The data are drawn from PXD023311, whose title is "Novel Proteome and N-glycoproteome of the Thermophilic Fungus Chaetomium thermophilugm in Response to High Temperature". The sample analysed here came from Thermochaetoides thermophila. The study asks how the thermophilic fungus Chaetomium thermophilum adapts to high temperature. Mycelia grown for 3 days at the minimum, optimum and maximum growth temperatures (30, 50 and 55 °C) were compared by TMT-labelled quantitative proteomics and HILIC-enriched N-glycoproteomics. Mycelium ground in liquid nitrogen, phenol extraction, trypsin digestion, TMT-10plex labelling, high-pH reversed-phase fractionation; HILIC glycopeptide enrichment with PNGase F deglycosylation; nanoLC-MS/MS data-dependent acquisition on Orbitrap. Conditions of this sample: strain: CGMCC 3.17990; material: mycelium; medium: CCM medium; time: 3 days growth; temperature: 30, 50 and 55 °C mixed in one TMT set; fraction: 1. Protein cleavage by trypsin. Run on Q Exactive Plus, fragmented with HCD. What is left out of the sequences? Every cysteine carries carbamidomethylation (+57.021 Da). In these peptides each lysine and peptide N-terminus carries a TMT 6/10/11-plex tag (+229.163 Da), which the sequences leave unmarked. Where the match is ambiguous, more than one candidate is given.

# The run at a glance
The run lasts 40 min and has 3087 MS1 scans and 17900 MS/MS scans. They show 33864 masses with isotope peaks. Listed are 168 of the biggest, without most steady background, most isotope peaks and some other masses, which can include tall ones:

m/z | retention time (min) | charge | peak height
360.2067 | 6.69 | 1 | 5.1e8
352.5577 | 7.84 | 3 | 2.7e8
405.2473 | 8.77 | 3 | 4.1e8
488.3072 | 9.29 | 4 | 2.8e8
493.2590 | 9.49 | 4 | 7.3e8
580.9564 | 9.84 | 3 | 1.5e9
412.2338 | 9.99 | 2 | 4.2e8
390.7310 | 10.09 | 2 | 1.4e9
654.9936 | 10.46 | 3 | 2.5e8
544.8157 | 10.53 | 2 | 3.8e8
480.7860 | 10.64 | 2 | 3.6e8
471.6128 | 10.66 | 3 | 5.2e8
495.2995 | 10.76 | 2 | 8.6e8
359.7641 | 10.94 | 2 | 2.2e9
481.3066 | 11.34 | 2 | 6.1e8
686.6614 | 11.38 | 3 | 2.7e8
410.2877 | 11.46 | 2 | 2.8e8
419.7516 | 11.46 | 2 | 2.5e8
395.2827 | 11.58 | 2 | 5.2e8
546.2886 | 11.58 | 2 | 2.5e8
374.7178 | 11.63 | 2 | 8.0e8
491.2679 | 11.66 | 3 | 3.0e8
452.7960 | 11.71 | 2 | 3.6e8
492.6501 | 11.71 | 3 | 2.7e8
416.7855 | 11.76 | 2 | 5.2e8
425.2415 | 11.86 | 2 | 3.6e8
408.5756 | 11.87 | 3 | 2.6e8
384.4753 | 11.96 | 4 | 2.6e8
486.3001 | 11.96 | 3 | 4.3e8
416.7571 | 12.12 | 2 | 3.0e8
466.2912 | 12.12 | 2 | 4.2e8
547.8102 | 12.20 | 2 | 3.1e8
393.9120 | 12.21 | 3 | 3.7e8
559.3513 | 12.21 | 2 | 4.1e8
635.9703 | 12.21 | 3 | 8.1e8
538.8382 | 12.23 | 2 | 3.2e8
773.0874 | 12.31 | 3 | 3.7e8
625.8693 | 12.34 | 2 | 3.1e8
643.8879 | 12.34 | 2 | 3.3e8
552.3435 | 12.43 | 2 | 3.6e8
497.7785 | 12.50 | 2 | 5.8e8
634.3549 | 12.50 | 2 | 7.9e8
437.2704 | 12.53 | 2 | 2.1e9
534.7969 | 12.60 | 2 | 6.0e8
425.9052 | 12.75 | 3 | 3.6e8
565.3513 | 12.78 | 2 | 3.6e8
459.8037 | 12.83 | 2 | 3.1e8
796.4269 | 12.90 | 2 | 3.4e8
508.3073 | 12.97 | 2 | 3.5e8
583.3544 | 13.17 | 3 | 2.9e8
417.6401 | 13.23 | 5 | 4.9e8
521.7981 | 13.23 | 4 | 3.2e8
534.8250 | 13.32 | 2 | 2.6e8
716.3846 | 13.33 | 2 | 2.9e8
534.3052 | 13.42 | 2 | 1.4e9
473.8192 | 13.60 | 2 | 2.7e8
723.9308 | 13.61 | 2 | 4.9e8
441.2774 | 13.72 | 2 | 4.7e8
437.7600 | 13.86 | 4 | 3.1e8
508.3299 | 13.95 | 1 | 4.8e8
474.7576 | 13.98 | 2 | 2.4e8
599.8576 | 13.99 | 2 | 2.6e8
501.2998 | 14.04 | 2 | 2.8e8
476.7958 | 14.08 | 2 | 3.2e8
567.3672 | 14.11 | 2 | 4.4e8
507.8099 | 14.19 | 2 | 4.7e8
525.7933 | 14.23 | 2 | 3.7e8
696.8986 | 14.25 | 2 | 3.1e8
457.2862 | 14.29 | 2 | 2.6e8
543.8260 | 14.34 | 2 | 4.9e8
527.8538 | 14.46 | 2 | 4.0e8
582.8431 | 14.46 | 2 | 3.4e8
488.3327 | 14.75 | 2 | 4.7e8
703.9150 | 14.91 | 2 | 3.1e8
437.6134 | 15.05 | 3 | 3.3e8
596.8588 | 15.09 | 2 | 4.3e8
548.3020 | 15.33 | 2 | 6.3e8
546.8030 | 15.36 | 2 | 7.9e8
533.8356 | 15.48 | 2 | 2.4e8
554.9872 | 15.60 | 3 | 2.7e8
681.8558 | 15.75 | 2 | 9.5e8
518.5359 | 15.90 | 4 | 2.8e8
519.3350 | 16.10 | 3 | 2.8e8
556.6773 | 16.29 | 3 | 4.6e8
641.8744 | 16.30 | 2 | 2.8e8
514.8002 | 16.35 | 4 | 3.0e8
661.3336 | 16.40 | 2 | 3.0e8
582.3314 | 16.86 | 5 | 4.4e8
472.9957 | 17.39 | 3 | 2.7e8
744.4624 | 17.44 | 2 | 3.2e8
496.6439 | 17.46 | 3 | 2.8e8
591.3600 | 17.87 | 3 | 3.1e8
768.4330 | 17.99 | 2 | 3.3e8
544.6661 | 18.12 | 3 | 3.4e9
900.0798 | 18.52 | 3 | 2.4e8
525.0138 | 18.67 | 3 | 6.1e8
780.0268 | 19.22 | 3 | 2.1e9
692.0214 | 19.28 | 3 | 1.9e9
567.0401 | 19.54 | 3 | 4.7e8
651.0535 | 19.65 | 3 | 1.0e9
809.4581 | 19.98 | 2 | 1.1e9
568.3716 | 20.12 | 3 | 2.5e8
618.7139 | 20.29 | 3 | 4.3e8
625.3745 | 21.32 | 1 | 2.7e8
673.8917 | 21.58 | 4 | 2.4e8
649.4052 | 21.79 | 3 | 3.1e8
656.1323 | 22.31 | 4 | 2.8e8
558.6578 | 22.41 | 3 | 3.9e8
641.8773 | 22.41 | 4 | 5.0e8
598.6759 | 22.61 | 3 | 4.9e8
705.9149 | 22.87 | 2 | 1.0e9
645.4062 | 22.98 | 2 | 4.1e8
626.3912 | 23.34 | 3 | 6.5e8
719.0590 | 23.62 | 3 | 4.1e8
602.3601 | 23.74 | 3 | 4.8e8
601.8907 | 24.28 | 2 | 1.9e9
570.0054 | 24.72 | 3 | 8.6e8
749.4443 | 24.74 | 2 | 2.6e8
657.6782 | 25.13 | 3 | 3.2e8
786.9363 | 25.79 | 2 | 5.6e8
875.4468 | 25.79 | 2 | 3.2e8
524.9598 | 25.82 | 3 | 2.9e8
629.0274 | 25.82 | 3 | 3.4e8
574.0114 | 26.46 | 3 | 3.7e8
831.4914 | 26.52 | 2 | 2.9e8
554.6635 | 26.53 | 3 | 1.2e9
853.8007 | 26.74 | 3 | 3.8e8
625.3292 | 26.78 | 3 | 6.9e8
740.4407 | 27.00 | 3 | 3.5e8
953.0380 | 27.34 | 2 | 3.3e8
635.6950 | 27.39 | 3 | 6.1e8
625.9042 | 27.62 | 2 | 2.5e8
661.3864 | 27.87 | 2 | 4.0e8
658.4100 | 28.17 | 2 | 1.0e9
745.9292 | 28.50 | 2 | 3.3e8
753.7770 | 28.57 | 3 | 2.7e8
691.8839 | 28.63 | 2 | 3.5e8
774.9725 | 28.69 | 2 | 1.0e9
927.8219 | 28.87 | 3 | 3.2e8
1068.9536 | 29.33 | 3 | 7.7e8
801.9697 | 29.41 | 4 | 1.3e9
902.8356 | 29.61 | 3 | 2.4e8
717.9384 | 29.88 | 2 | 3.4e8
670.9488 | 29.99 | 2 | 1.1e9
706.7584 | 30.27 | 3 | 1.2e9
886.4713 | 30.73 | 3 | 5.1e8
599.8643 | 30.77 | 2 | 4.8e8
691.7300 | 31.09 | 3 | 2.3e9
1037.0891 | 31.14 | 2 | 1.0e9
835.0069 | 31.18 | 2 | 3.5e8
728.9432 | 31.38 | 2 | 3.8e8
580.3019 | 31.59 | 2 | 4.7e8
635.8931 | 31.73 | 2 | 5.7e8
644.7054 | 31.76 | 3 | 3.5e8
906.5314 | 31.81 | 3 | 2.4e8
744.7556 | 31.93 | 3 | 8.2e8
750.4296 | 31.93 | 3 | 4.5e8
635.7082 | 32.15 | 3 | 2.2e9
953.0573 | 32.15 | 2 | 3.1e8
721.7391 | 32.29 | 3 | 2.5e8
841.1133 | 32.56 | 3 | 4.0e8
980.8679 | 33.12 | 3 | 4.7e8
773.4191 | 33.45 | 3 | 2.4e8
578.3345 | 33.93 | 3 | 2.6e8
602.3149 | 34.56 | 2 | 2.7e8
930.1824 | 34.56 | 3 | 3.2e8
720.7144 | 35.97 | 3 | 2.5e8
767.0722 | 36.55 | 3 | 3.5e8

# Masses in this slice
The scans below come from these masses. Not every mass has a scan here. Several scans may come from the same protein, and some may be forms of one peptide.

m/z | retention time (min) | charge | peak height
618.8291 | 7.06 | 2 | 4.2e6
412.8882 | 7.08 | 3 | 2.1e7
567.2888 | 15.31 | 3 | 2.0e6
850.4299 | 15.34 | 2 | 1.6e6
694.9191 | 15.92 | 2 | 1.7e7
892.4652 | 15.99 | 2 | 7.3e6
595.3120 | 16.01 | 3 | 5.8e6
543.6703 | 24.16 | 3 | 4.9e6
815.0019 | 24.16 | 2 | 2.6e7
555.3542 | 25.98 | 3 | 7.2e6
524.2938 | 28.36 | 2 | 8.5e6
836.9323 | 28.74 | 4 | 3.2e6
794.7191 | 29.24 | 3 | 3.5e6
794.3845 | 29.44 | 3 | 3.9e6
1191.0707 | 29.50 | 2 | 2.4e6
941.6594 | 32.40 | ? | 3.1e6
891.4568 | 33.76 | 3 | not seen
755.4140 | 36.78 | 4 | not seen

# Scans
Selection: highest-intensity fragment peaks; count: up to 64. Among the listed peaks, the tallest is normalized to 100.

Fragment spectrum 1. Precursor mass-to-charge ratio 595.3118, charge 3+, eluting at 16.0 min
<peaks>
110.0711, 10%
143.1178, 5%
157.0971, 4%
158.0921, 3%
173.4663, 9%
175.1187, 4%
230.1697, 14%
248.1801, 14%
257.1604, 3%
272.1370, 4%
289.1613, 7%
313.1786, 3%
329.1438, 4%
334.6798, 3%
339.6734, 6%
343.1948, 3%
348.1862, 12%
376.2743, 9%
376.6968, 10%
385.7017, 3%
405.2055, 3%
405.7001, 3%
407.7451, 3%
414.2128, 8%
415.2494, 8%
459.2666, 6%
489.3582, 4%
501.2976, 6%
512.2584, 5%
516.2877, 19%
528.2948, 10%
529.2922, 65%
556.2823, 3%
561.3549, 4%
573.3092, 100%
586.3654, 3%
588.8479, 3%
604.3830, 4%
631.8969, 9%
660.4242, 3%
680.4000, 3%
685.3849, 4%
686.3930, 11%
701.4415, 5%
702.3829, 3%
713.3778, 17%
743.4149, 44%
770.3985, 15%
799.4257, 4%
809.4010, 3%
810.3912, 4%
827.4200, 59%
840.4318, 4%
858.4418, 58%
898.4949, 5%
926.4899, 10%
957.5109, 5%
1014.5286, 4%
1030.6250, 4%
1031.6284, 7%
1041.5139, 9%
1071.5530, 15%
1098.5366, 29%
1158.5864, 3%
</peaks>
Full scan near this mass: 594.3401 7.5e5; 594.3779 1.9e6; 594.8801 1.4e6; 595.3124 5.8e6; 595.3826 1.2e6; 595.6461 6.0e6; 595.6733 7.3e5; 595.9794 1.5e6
Interpreted peaks: 157.0971 GV internal; 158.0921 y1-NH3; 175.1187 y1; 230.1697 tag ion; 272.1370 y3-NH3; 289.1613 y3; 329.1438 GGVD internal; 415.2494 b2; 459.2666 y5; 501.2976 a3; 516.2877 y6; 529.2922 b3; 556.2823 y7-NH3; 573.3092 y7; 685.3849 a5; 686.3930 y8; 713.3778 b5; 743.4149 y9; 770.3985 b6; 799.4257 a7; 810.3912 b7-NH3; 827.4200 b7; 840.4318 y10-H2O; 858.4418 y10; 898.4949 a8; 926.4899 b8; 957.5109 y11; 1014.5286 y12; 1041.5139 b9; 1071.5530 y13; 1098.5366 b10; 1158.5864 y14
Likeliest peptide: ANNPSGGVDGIGGGIGGR (high)

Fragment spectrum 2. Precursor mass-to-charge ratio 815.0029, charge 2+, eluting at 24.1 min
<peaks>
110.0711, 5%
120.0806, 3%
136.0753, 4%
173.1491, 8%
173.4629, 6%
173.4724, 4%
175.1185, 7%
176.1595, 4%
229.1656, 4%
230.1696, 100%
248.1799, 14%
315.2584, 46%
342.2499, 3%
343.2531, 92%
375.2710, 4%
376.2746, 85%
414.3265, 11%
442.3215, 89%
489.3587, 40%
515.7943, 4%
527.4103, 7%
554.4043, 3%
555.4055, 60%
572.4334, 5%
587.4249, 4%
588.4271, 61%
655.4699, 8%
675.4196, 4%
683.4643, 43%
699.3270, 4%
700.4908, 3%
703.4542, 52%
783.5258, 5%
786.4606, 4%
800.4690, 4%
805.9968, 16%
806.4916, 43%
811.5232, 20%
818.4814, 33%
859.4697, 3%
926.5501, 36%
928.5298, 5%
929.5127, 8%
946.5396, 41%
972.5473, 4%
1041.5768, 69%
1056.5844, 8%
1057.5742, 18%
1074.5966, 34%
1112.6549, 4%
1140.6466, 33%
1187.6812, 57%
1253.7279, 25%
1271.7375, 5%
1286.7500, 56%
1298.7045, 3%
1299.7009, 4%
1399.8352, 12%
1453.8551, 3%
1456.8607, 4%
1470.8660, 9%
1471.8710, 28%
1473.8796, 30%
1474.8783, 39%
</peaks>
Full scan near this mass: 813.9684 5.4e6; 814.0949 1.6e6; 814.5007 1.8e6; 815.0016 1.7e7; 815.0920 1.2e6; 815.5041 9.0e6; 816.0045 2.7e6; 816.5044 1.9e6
Interpreted peaks: 230.1696 tag ion; 315.2584 a1; 343.2531 b1; 376.2746 y1; 414.3265 a2; 442.3215 b2; 489.3587 y2; 527.4103 a3; 555.4055 b3; 588.4271 y3; 655.4699 a4; 683.4643 b4; 703.4542 y4; 783.5258 a5; 800.4690 y5-H2O; 805.9968 precursor-H2O^2; 806.4916 precursor-NH3^2; 811.5232 b5; 818.4814 y5; 926.5501 b6; 928.5298 y6-H2O; 929.5127 y6-NH3; 946.5396 y6; 1041.5768 b7; 1056.5844 y7-H2O; 1057.5742 y7-NH3; 1074.5966 y7; 1112.6549 a8; 1140.6466 b8; 1187.6812 y8; 1253.7279 b9; 1286.7500 y9
Likeliest peptide: IVLQQDDVIK (high)

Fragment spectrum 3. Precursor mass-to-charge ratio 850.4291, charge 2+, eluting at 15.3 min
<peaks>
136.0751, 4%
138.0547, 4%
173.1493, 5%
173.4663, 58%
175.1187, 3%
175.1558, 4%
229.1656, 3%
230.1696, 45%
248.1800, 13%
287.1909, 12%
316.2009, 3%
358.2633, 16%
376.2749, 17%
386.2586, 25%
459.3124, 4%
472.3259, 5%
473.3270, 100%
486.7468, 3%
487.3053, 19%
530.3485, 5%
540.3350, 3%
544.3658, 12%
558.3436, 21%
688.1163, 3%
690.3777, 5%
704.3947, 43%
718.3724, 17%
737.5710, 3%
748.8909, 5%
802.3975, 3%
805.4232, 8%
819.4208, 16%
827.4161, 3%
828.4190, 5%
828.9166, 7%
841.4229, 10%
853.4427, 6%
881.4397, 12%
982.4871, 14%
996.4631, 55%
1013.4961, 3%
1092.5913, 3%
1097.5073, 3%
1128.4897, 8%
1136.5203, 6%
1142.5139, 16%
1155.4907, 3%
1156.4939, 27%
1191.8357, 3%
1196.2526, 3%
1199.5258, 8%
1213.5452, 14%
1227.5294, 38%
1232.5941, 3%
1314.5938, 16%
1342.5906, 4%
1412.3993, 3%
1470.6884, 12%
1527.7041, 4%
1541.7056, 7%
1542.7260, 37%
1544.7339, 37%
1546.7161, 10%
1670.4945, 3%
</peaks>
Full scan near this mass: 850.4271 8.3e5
Interpreted peaks: 136.0751 imm. Y; 230.1696 tag ion; 287.1909 b1; 358.2633 a2; 376.2749 y1; 386.2586 b2; 459.3124 a3; 473.3270 y2; 487.3053 b3; 530.3485 a4; 540.3350 b4-H2O; 544.3658 y3; 558.3436 b4; 690.3777 a5; 704.3947 y4; 718.3724 b5; 802.3975 y5-NH3; 819.4208 y5; 841.4229 precursor-H2O^2; 853.4427 a6; 881.4397 b6; 982.4871 y6; 996.4631 b7; 1142.5139 y7; 1156.4939 b8; 1213.5452 y8; 1227.5294 b9; 1314.5938 y9
Likeliest peptide: GVTACYDCAPK (high)

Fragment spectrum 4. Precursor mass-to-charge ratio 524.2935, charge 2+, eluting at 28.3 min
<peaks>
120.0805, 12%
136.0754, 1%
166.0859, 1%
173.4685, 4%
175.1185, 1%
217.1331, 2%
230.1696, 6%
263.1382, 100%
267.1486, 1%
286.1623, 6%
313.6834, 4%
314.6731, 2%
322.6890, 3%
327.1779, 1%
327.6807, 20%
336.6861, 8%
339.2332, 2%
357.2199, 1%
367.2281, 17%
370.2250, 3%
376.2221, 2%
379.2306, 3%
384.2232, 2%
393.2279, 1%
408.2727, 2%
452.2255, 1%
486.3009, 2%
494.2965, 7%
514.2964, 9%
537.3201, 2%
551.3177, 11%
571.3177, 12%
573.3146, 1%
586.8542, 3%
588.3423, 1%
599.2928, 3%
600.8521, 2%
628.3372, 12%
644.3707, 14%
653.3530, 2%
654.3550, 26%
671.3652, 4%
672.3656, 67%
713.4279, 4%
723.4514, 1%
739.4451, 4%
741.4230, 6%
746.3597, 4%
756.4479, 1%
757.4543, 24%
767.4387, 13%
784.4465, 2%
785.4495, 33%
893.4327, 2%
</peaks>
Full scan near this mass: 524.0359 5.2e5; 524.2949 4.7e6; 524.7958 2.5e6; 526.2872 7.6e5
Interpreted peaks: 120.0805 imm. F; 166.0859 y1; 230.1696 tag ion; 263.1382 y2; 327.6807 b4-H2O^2; 336.6861 b4^2; 339.2332 a1; 367.2281 b1; 376.2221 y3; 384.2232 b5-H2O^2; 393.2279 b5^2; 486.3009 a2; 514.2964 b2; 571.3177 b3; 644.3707 a4; 654.3550 b4-H2O; 672.3656 b4; 757.4543 a5; 767.4387 b5-H2O; 785.4495 b5
Likeliest peptide: HFGTLPF (high)

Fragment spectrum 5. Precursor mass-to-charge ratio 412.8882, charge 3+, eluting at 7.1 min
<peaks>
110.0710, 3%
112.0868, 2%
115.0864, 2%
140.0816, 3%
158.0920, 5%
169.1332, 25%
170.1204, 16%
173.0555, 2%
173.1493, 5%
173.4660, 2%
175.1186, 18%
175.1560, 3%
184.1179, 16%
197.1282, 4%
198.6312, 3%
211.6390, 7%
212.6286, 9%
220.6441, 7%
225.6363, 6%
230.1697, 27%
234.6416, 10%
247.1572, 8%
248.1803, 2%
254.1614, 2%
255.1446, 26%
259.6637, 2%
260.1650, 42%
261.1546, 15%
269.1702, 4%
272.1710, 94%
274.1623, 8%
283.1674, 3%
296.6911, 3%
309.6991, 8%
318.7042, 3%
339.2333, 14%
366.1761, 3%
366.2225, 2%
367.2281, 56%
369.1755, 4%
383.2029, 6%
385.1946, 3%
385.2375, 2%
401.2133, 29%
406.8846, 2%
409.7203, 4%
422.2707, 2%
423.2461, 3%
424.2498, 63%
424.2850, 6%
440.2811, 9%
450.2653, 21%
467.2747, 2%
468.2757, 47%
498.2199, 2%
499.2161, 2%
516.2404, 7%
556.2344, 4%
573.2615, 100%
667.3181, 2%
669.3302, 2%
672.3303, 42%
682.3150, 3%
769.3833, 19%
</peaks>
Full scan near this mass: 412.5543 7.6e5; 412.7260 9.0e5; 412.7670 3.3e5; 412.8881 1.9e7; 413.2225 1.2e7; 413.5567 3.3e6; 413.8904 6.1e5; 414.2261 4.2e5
Interpreted peaks: 110.0710 imm. H; 112.0868 imm. R-NH3; 158.0920 y1-NH3; 169.1332 PV-CO internal; 173.0555 GD internal; 175.1186 y1; 184.1179 b1^2; 197.1282 PV internal; 225.6363 b2-H2O^2; 230.1697 tag ion; 234.6416 b2^2; 254.1614 y2-H2O; 255.1446 y2-NH3; 272.1710 y2; 274.1623 b3-H2O^2; 283.1674 b3^2; 339.2333 a1; 367.2281 b1; 369.1755 PVGD internal; 383.2029 y3-H2O; 385.1946 y7^2; 401.2133 y3; 406.8846 precursor-H2O^3; 409.7203 b6-H2O^2; 440.2811 a2; 450.2653 b2-H2O; 468.2757 b2; 498.2199 PVGDE internal; 499.2161 y4-NH3; 516.2404 y4; 556.2344 y5-NH3; 573.2615 y5; 672.3303 y6; 769.3833 y7
Likeliest peptide: HTPVGDEPR (high)

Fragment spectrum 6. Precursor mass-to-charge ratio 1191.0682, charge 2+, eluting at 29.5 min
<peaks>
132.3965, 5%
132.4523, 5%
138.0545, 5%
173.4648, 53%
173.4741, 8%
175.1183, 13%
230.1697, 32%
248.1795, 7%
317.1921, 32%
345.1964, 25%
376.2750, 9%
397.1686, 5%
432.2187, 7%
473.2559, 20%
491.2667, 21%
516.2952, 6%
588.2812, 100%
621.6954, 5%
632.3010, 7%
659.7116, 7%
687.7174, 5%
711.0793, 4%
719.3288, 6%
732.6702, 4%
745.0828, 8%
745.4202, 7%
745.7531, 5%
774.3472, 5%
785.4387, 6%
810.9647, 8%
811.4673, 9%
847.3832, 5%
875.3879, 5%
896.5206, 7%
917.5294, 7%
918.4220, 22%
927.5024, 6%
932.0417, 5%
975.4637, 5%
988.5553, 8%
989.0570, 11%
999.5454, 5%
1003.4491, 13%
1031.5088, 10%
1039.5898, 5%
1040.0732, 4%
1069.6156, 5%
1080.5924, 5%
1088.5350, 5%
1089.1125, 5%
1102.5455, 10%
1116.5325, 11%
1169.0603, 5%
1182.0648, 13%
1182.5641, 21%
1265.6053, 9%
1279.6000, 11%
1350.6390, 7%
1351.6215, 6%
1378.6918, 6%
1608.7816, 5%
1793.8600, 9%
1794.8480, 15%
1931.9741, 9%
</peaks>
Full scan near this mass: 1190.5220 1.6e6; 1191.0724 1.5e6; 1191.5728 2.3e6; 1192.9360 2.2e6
Interpreted peaks: 175.1183 y1; 230.1697 tag ion; 317.1921 y3; 345.1964 b1; 432.2187 y4; 473.2559 b2; 588.2812 b3; 632.3010 y6; 719.3288 y7; 774.3472 b5; 847.3832 y8; 875.3879 b6; 918.4220 y9; 1003.4491 b7; 1031.5088 y10; 1088.5350 a8; 1102.5455 y11; 1116.5325 b8; 1182.0648 precursor-H2O^2; 1182.5641 precursor-NH3^2; 1265.6053 y12; 1279.6000 b9; 1350.6390 b10; 1378.6918 y13; 1793.8600 y17; 1794.8480 y17 13C
Likeliest peptide: DQN(deam)GETQIYAIAQSAEDAAR (high)

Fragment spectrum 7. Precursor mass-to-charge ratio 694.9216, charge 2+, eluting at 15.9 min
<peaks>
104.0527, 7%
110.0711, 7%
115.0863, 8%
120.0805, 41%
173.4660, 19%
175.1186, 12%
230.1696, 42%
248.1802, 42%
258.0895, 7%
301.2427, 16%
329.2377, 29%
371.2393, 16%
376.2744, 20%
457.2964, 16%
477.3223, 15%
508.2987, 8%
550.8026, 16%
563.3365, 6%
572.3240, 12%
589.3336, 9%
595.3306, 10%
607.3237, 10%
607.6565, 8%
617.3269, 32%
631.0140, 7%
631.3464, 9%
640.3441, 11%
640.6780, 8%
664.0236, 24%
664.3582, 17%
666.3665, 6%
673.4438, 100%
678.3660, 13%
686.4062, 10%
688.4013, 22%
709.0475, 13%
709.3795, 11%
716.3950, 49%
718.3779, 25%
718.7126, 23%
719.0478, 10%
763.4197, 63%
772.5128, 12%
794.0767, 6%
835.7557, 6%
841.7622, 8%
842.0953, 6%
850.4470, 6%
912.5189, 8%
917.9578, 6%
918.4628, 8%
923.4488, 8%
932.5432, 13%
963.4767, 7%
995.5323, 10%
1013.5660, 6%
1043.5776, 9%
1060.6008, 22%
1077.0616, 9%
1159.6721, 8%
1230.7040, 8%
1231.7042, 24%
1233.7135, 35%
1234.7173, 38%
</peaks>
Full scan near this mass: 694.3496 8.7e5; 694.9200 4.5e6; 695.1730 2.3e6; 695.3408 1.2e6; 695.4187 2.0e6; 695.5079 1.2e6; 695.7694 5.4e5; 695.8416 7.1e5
Interpreted peaks: 230.1696 tag ion; 301.2427 a1; 329.2377 b1; 376.2744 y1; 457.2964 b2; 477.3223 y2; 589.3336 a3; 617.3269 b3; 673.4438 y4; 686.4062 precursor-NH3^2; 688.4013 a4; 716.3950 b4; 772.5128 y5; 912.5189 b6; 932.5432 y6; 1013.5660 b7; 1043.5776 y7-NH3; 1060.6008 y7
Likeliest peptide: VQCVPVTK (high)

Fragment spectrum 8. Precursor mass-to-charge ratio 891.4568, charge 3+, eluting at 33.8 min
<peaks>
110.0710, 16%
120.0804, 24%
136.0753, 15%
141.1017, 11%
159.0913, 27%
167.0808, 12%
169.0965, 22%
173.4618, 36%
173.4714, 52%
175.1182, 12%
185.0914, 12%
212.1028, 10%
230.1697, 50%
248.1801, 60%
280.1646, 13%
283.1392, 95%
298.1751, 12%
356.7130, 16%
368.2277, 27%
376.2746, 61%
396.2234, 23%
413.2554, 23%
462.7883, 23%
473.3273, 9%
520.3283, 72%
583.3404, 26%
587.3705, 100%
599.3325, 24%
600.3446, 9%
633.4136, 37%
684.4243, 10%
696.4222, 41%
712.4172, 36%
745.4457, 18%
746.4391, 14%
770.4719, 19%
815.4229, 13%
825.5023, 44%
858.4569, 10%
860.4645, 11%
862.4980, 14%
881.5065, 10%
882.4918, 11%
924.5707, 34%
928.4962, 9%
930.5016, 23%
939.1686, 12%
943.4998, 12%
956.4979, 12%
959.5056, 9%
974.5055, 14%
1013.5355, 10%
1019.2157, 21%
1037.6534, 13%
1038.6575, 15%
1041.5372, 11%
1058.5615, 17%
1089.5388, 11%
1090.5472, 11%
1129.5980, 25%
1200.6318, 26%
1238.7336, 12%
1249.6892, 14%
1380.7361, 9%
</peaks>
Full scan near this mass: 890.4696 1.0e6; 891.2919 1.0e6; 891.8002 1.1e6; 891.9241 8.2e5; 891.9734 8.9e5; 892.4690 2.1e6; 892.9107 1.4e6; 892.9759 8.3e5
Interpreted peaks: 159.0913 imm. W; 230.1697 tag ion; 376.2746 y1; 587.3705 y3; 599.3325 b4; 684.4243 a5; 712.4172 b5; 745.4457 y5; 825.5023 b6; 860.4645 y6; 924.5707 b7; 956.4979 y7-H2O; 974.5055 y7; 1037.6534 b8; 1038.6575 b8 13C; 1089.5388 y8; 1090.5472 y8 13C; 1380.7361 b11-NH3
Likeliest peptide: GTPNILVLAECWN(deam)NDGTPNK (fairly high)

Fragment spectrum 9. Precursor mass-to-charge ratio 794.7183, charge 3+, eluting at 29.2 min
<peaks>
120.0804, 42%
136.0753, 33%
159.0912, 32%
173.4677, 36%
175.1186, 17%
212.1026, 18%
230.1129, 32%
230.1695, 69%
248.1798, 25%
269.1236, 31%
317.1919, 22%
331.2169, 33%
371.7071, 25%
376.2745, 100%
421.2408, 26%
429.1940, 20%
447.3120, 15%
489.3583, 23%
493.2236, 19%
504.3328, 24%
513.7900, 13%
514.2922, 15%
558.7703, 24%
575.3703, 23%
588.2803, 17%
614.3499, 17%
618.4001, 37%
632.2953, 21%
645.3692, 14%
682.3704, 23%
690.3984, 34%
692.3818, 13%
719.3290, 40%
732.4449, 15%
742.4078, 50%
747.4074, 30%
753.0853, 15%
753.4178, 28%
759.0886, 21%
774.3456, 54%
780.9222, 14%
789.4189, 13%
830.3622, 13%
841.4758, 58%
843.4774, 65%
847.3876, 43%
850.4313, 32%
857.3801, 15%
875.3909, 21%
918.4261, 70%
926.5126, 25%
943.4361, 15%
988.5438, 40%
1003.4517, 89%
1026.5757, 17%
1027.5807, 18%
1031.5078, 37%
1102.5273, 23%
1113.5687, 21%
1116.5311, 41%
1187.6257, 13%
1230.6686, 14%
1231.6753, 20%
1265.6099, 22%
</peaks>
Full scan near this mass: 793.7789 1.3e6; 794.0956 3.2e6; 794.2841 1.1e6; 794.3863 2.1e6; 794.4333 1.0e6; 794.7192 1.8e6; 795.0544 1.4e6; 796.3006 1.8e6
Interpreted peaks: 136.0753 imm. Y; 175.1186 y1; 230.1695 tag ion; 317.1919 y3; 588.2803 b3; 632.2953 y6; 719.3290 y7; 774.3456 b5; 830.3622 y8-NH3; 847.3876 y8; 857.3801 b6-H2O; 875.3909 b6; 918.4261 y9; 1003.4517 b7; 1031.5078 y10; 1116.5311 b8; 1265.6099 y12
Likeliest peptide: DQN(deam)GETQIYAIAQSAEDAAR selected as M+1 (fairly high)

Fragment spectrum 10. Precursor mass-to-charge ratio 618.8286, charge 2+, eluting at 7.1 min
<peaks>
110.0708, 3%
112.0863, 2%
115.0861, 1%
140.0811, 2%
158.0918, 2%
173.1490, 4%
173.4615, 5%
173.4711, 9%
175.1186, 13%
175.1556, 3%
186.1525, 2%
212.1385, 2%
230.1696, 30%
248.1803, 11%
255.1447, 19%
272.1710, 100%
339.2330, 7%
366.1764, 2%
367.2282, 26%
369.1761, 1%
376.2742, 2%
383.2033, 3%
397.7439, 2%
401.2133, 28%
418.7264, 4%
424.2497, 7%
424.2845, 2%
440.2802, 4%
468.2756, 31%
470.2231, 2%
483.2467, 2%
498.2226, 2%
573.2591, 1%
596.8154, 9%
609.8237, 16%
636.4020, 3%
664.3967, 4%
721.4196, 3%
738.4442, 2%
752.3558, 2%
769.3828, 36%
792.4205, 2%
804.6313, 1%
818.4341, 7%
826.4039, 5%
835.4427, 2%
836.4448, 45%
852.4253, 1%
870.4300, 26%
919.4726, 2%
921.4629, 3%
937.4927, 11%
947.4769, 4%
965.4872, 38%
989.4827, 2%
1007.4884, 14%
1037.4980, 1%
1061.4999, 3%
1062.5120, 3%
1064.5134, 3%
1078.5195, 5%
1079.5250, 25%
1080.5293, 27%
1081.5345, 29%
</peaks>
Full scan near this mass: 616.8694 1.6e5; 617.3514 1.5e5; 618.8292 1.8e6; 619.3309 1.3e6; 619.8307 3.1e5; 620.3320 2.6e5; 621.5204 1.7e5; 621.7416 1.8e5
The same neutral mass as scan 5, at another charge and at about the same time. The peaks in common include scan 5's b1, b2, y1, y2, y3, y5 and y7.
Interpreted peaks: 110.0708 imm. H; 112.0863 imm. R-NH3; 158.0918 y1-NH3; 175.1186 y1; 230.1696 tag ion; 255.1447 y2-NH3; 272.1710 y2; 339.2330 a1; 367.2282 b1; 369.1761 PVGD internal; 383.2033 y3-H2O; 401.2133 y3; 418.7264 b6^2; 440.2802 a2; 468.2756 b2; 483.2467 b7^2; 573.2591 y5; 609.8237 precursor-H2O^2; 636.4020 a4; 664.3967 b4; 721.4196 b5; 752.3558 y7-NH3; 769.3828 y7; 818.4341 b6-H2O; 836.4448 b6; 852.4253 y8-H2O; 870.4300 y8; 937.4927 a7; 947.4769 b7-H2O; 965.4872 b7
Likeliest peptide: HTPVGDEPR (high)

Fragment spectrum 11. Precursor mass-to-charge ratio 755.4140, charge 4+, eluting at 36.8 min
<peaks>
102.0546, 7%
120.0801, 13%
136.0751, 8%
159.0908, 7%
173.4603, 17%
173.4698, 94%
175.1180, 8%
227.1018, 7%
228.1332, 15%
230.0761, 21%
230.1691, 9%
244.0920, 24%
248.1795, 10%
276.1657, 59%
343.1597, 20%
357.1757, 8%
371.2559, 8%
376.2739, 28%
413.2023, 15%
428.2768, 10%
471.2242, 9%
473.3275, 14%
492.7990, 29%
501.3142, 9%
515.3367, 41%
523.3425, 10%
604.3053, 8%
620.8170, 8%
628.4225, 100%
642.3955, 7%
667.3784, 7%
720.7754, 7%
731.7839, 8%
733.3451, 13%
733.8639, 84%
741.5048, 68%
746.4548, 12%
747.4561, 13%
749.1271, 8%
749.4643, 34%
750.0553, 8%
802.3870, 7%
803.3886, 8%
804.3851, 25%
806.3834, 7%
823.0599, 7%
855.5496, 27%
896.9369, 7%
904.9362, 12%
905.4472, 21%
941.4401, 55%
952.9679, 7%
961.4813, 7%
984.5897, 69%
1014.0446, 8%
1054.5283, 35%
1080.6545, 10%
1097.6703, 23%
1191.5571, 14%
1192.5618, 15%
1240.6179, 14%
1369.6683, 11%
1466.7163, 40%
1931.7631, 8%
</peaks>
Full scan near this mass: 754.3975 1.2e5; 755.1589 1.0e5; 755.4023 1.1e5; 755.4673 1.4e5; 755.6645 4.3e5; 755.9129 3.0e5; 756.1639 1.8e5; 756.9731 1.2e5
Interpreted peaks: 102.0546 imm. E; 175.1180 y1; 227.1018 PE internal; 228.1332 IN internal; 230.0761 DN internal; 230.1691 tag ion; 244.0920 NE internal; 276.1657 y2; 343.1597 IDN internal; 357.1757 INE internal; 413.2023 PESV internal; 471.2242 y8^2; 515.3367 b3; 604.3053 y5; 620.8170 y11^2; 628.4225 b4; 733.3451 y6; 733.8639 y13^2; 741.5048 b5; 804.3851 y7; 855.5496 b6; 904.9362 y16^2; 941.4401 y8; 952.9679 y17-NH3^2; 961.4813 y17^2; 984.5897 b7; 1054.5283 y9; 1080.6545 b8-NH3; 1097.6703 b8; 1240.6179 y11; 1369.6683 y12; 1466.7163 y13
Likeliest peptide: TIAIINELIDNIPESVIHAENVDTR (high)

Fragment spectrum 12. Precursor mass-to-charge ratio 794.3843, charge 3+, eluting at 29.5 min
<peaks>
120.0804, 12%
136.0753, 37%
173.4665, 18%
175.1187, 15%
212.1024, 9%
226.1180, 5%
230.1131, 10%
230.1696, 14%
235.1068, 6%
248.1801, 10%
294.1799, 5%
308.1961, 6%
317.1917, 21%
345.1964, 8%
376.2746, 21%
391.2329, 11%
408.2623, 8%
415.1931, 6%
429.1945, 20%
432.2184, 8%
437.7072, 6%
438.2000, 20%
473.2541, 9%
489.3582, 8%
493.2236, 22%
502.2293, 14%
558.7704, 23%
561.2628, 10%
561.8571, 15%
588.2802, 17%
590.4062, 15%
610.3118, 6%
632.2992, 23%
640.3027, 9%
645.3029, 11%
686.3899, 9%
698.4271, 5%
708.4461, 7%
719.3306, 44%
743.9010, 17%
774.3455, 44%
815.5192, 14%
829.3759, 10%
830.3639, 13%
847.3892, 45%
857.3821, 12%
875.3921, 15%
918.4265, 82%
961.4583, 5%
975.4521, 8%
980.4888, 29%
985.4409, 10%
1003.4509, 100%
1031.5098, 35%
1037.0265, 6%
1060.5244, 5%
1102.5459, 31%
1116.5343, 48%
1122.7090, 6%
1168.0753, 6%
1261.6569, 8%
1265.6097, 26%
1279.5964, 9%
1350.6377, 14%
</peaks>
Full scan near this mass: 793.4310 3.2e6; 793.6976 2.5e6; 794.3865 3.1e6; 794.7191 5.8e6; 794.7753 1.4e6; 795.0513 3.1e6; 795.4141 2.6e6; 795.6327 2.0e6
Same neutral mass as scan 6, in a different charge state and at about the same time. Recurring here: that scan's y4, y6, y7, y8, y9, y10, y11 and y12.
Interpreted peaks: 136.0753 imm. Y; 175.1187 y1; 212.1024 TQ-H2O internal; 230.1131 TQ internal; 230.1696 tag ion; 235.1068 YA internal; 317.1917 y3; 345.1964 b1; 415.1931 y4-NH3; 432.2184 y4; 473.2541 b2; 561.2628 y5; 588.2802 b3; 632.2992 y6; 645.3029 b4; 719.3306 y7; 774.3455 b5; 829.3759 y8-H2O; 830.3639 y8-NH3; 847.3892 y8; 857.3821 b6-H2O; 875.3921 b6; 918.4265 y9; 975.4521 a7; 985.4409 b7-H2O; 1003.4509 b7; 1031.5098 y10; 1102.5459 y11; 1116.5343 b8; 1265.6097 y12; 1279.5964 b9; 1350.6377 b10
Likeliest peptide: DQN(deam)GETQIYAIAQSAEDAAR (high)

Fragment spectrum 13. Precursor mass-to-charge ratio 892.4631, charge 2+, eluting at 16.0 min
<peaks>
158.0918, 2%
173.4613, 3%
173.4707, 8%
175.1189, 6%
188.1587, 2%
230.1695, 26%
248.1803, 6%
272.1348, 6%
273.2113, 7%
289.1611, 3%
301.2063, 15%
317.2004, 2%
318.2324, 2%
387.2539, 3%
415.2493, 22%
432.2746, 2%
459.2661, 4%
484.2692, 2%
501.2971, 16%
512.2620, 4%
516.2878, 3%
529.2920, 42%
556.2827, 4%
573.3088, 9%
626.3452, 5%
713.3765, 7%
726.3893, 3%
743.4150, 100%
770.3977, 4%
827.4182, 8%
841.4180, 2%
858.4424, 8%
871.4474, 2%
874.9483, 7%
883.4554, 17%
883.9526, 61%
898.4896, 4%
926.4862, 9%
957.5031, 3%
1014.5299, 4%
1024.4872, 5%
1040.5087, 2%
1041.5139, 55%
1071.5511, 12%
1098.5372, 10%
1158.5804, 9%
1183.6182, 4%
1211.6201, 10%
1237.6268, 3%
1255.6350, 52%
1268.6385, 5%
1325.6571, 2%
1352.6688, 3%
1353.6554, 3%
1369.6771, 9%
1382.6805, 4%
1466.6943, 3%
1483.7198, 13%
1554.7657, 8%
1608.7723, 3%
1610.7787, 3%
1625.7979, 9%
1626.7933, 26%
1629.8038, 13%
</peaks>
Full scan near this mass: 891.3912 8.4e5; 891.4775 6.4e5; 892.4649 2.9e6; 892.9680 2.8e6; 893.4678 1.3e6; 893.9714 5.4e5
Same neutral mass as scan 1, in a different charge state and at about the same time. Recurring here: that scan's y6, y7, y9, y10, y11, y12, y13 and y14.
Interpreted peaks: 158.0918 y1-NH3; 175.1189 y1; 230.1695 tag ion; 272.1348 y3-NH3; 273.2113 a1; 289.1611 y3; 301.2063 b1; 387.2539 a2; 415.2493 b2; 459.2661 y5; 501.2971 a3; 512.2620 b3-NH3; 516.2878 y6; 529.2920 b3; 556.2827 y7-NH3; 573.3088 y7; 626.3452 b4; 713.3765 b5; 726.3893 y9-NH3; 743.4150 y9; 770.3977 b6; 827.4182 b7; 841.4180 y10-NH3; 858.4424 y10; 883.4554 precursor-H2O^2; 883.9526 precursor-NH3^2; 898.4896 a8; 926.4862 b8; 957.5031 y11; 1014.5299 y12; 1024.4872 b9-NH3; 1041.5139 b9; 1071.5511 y13; 1098.5372 b10; 1158.5804 y14; 1183.6182 a11; 1211.6201 b11; 1237.6268 y15-H2O; 1255.6350 y15; 1268.6385 b12; 1325.6571 b13; 1369.6771 y16; 1382.6805 b14; 1466.6943 y17-NH3; 1483.7198 y17
Likeliest peptide: ANNPSGGVDGIGGGIGGR (high)

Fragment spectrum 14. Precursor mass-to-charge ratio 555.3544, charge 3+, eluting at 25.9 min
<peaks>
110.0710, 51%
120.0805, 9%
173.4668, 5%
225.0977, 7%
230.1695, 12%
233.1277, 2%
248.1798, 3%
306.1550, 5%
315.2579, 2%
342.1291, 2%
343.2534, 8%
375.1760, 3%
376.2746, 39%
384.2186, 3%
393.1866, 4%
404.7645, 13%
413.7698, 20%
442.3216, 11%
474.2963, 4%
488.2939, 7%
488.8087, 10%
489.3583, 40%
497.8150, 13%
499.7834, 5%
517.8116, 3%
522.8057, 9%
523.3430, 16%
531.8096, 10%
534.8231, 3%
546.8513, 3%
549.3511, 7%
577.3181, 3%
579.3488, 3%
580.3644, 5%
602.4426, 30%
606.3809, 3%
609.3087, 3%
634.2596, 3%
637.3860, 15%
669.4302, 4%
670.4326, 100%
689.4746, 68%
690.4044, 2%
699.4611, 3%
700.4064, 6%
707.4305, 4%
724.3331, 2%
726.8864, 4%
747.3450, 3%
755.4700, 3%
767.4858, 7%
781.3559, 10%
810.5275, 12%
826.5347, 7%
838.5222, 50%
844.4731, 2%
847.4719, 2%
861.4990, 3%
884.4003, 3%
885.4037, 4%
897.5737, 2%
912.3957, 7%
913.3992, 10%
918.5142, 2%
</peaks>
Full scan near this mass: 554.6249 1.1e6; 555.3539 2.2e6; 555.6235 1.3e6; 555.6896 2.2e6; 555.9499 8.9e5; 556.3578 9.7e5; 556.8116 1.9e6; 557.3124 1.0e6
Interpreted peaks: 110.0710 imm. H; 225.0977 HS internal; 230.1695 tag ion; 306.1550 PAH internal; 315.2579 a1; 343.2534 b1; 376.2746 y1; 393.1866 PAHS internal; 404.7645 y5-H2O^2; 413.7698 y5^2; 442.3216 b2; 488.2939 b7^2; 488.8087 y7-H2O^2; 489.3583 y2; 497.8150 y7^2; 522.8057 b8-H2O^2; 531.8096 b8^2; 549.3511 precursor-H2O^3; 579.3488 b9-H2O^2; 602.4426 y3; 670.4326 b4; 689.4746 y4; 767.4858 b5; 810.5275 a6; 826.5347 y5; 838.5222 b6; 897.5737 y6
Likeliest peptide: LVLDPAHSILK (high)

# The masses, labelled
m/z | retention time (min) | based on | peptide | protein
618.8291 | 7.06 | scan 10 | HTPVGDEPR | serine--tRNA ligase (G0RYP4)
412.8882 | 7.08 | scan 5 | HTPVGDEPR | serine--tRNA ligase (G0RYP4)
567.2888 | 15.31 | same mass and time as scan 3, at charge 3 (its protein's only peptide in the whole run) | GVTACYDCAPK | Ubiquitin-activating enzyme-like protein (G0RZ54) (rests on one peptide)
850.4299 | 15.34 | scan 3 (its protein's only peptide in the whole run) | GVTACYDCAPK | Ubiquitin-activating enzyme-like protein (G0RZ54) (rests on one peptide)
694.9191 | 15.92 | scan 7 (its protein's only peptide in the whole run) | VQCVPVTK | Putative GAMM1 protein (G0S9K4) (rests on one peptide)
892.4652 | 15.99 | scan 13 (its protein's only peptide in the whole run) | ANNPSGGVDGIGGGIGGR | Calponin-homology (CH) domain-containing protein (G0S4T4) (rests on one peptide)
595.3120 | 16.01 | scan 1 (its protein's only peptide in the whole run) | ANNPSGGVDGIGGGIGGR | Calponin-homology (CH) domain-containing protein (G0S4T4) (rests on one peptide)
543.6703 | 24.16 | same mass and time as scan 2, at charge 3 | IVLQQDDVIK | Methionine aminopeptidase 2 (G0SEA9)
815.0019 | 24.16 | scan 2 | IVLQQDDVIK | Methionine aminopeptidase 2 (G0SEA9)
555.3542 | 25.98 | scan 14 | LVLDPAHSILK | Amidophosphoribosyltransferase-like protein (G0SGC6)
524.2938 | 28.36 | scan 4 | HFGTLPF | Methionine aminopeptidase 2 (G0SEA9)
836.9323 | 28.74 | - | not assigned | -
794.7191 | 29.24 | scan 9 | DQN(deam)GETQIYAIAQSAEDAAR selected as M+1 | serine--tRNA ligase (G0RYP4)
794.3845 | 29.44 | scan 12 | DQN(deam)GETQIYAIAQSAEDAAR | serine--tRNA ligase (G0RYP4)
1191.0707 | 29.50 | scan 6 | DQN(deam)GETQIYAIAQSAEDAAR | serine--tRNA ligase (G0RYP4)
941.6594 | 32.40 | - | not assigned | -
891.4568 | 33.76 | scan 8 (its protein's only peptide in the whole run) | GTPNILVLAECWN(deam)NDGTPNK | Glutamine synthetase (G0SE59) (rests on one peptide)
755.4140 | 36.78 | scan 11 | TIAIINELIDNIPESVIHAENVDTR | Amidophosphoribosyltransferase-like protein (G0SGC6)

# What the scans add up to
- Scans 2 and 4: 2 peptides of Methionine aminopeptidase 2 (CTHT_0063100, G0SEA9, Chaetomium thermophilum). These scans cover residues 206-215 and 375-381 of its 444 residues.
- Scans 5, 6, 9, 10 and 12: 2 peptides of serine--tRNA ligase (CTHT_0007410, G0RYP4, Chaetomium thermophilum). These scans cover residues 199-207 and 303-322 of its 535 residues.
- Scans 11 and 14: 2 peptides of Amidophosphoribosyltransferase-like protein (CTHT_0065840, G0SGC6, Chaetomium thermophilum). These scans cover residues 18-28 and 189-213 of its 502 residues.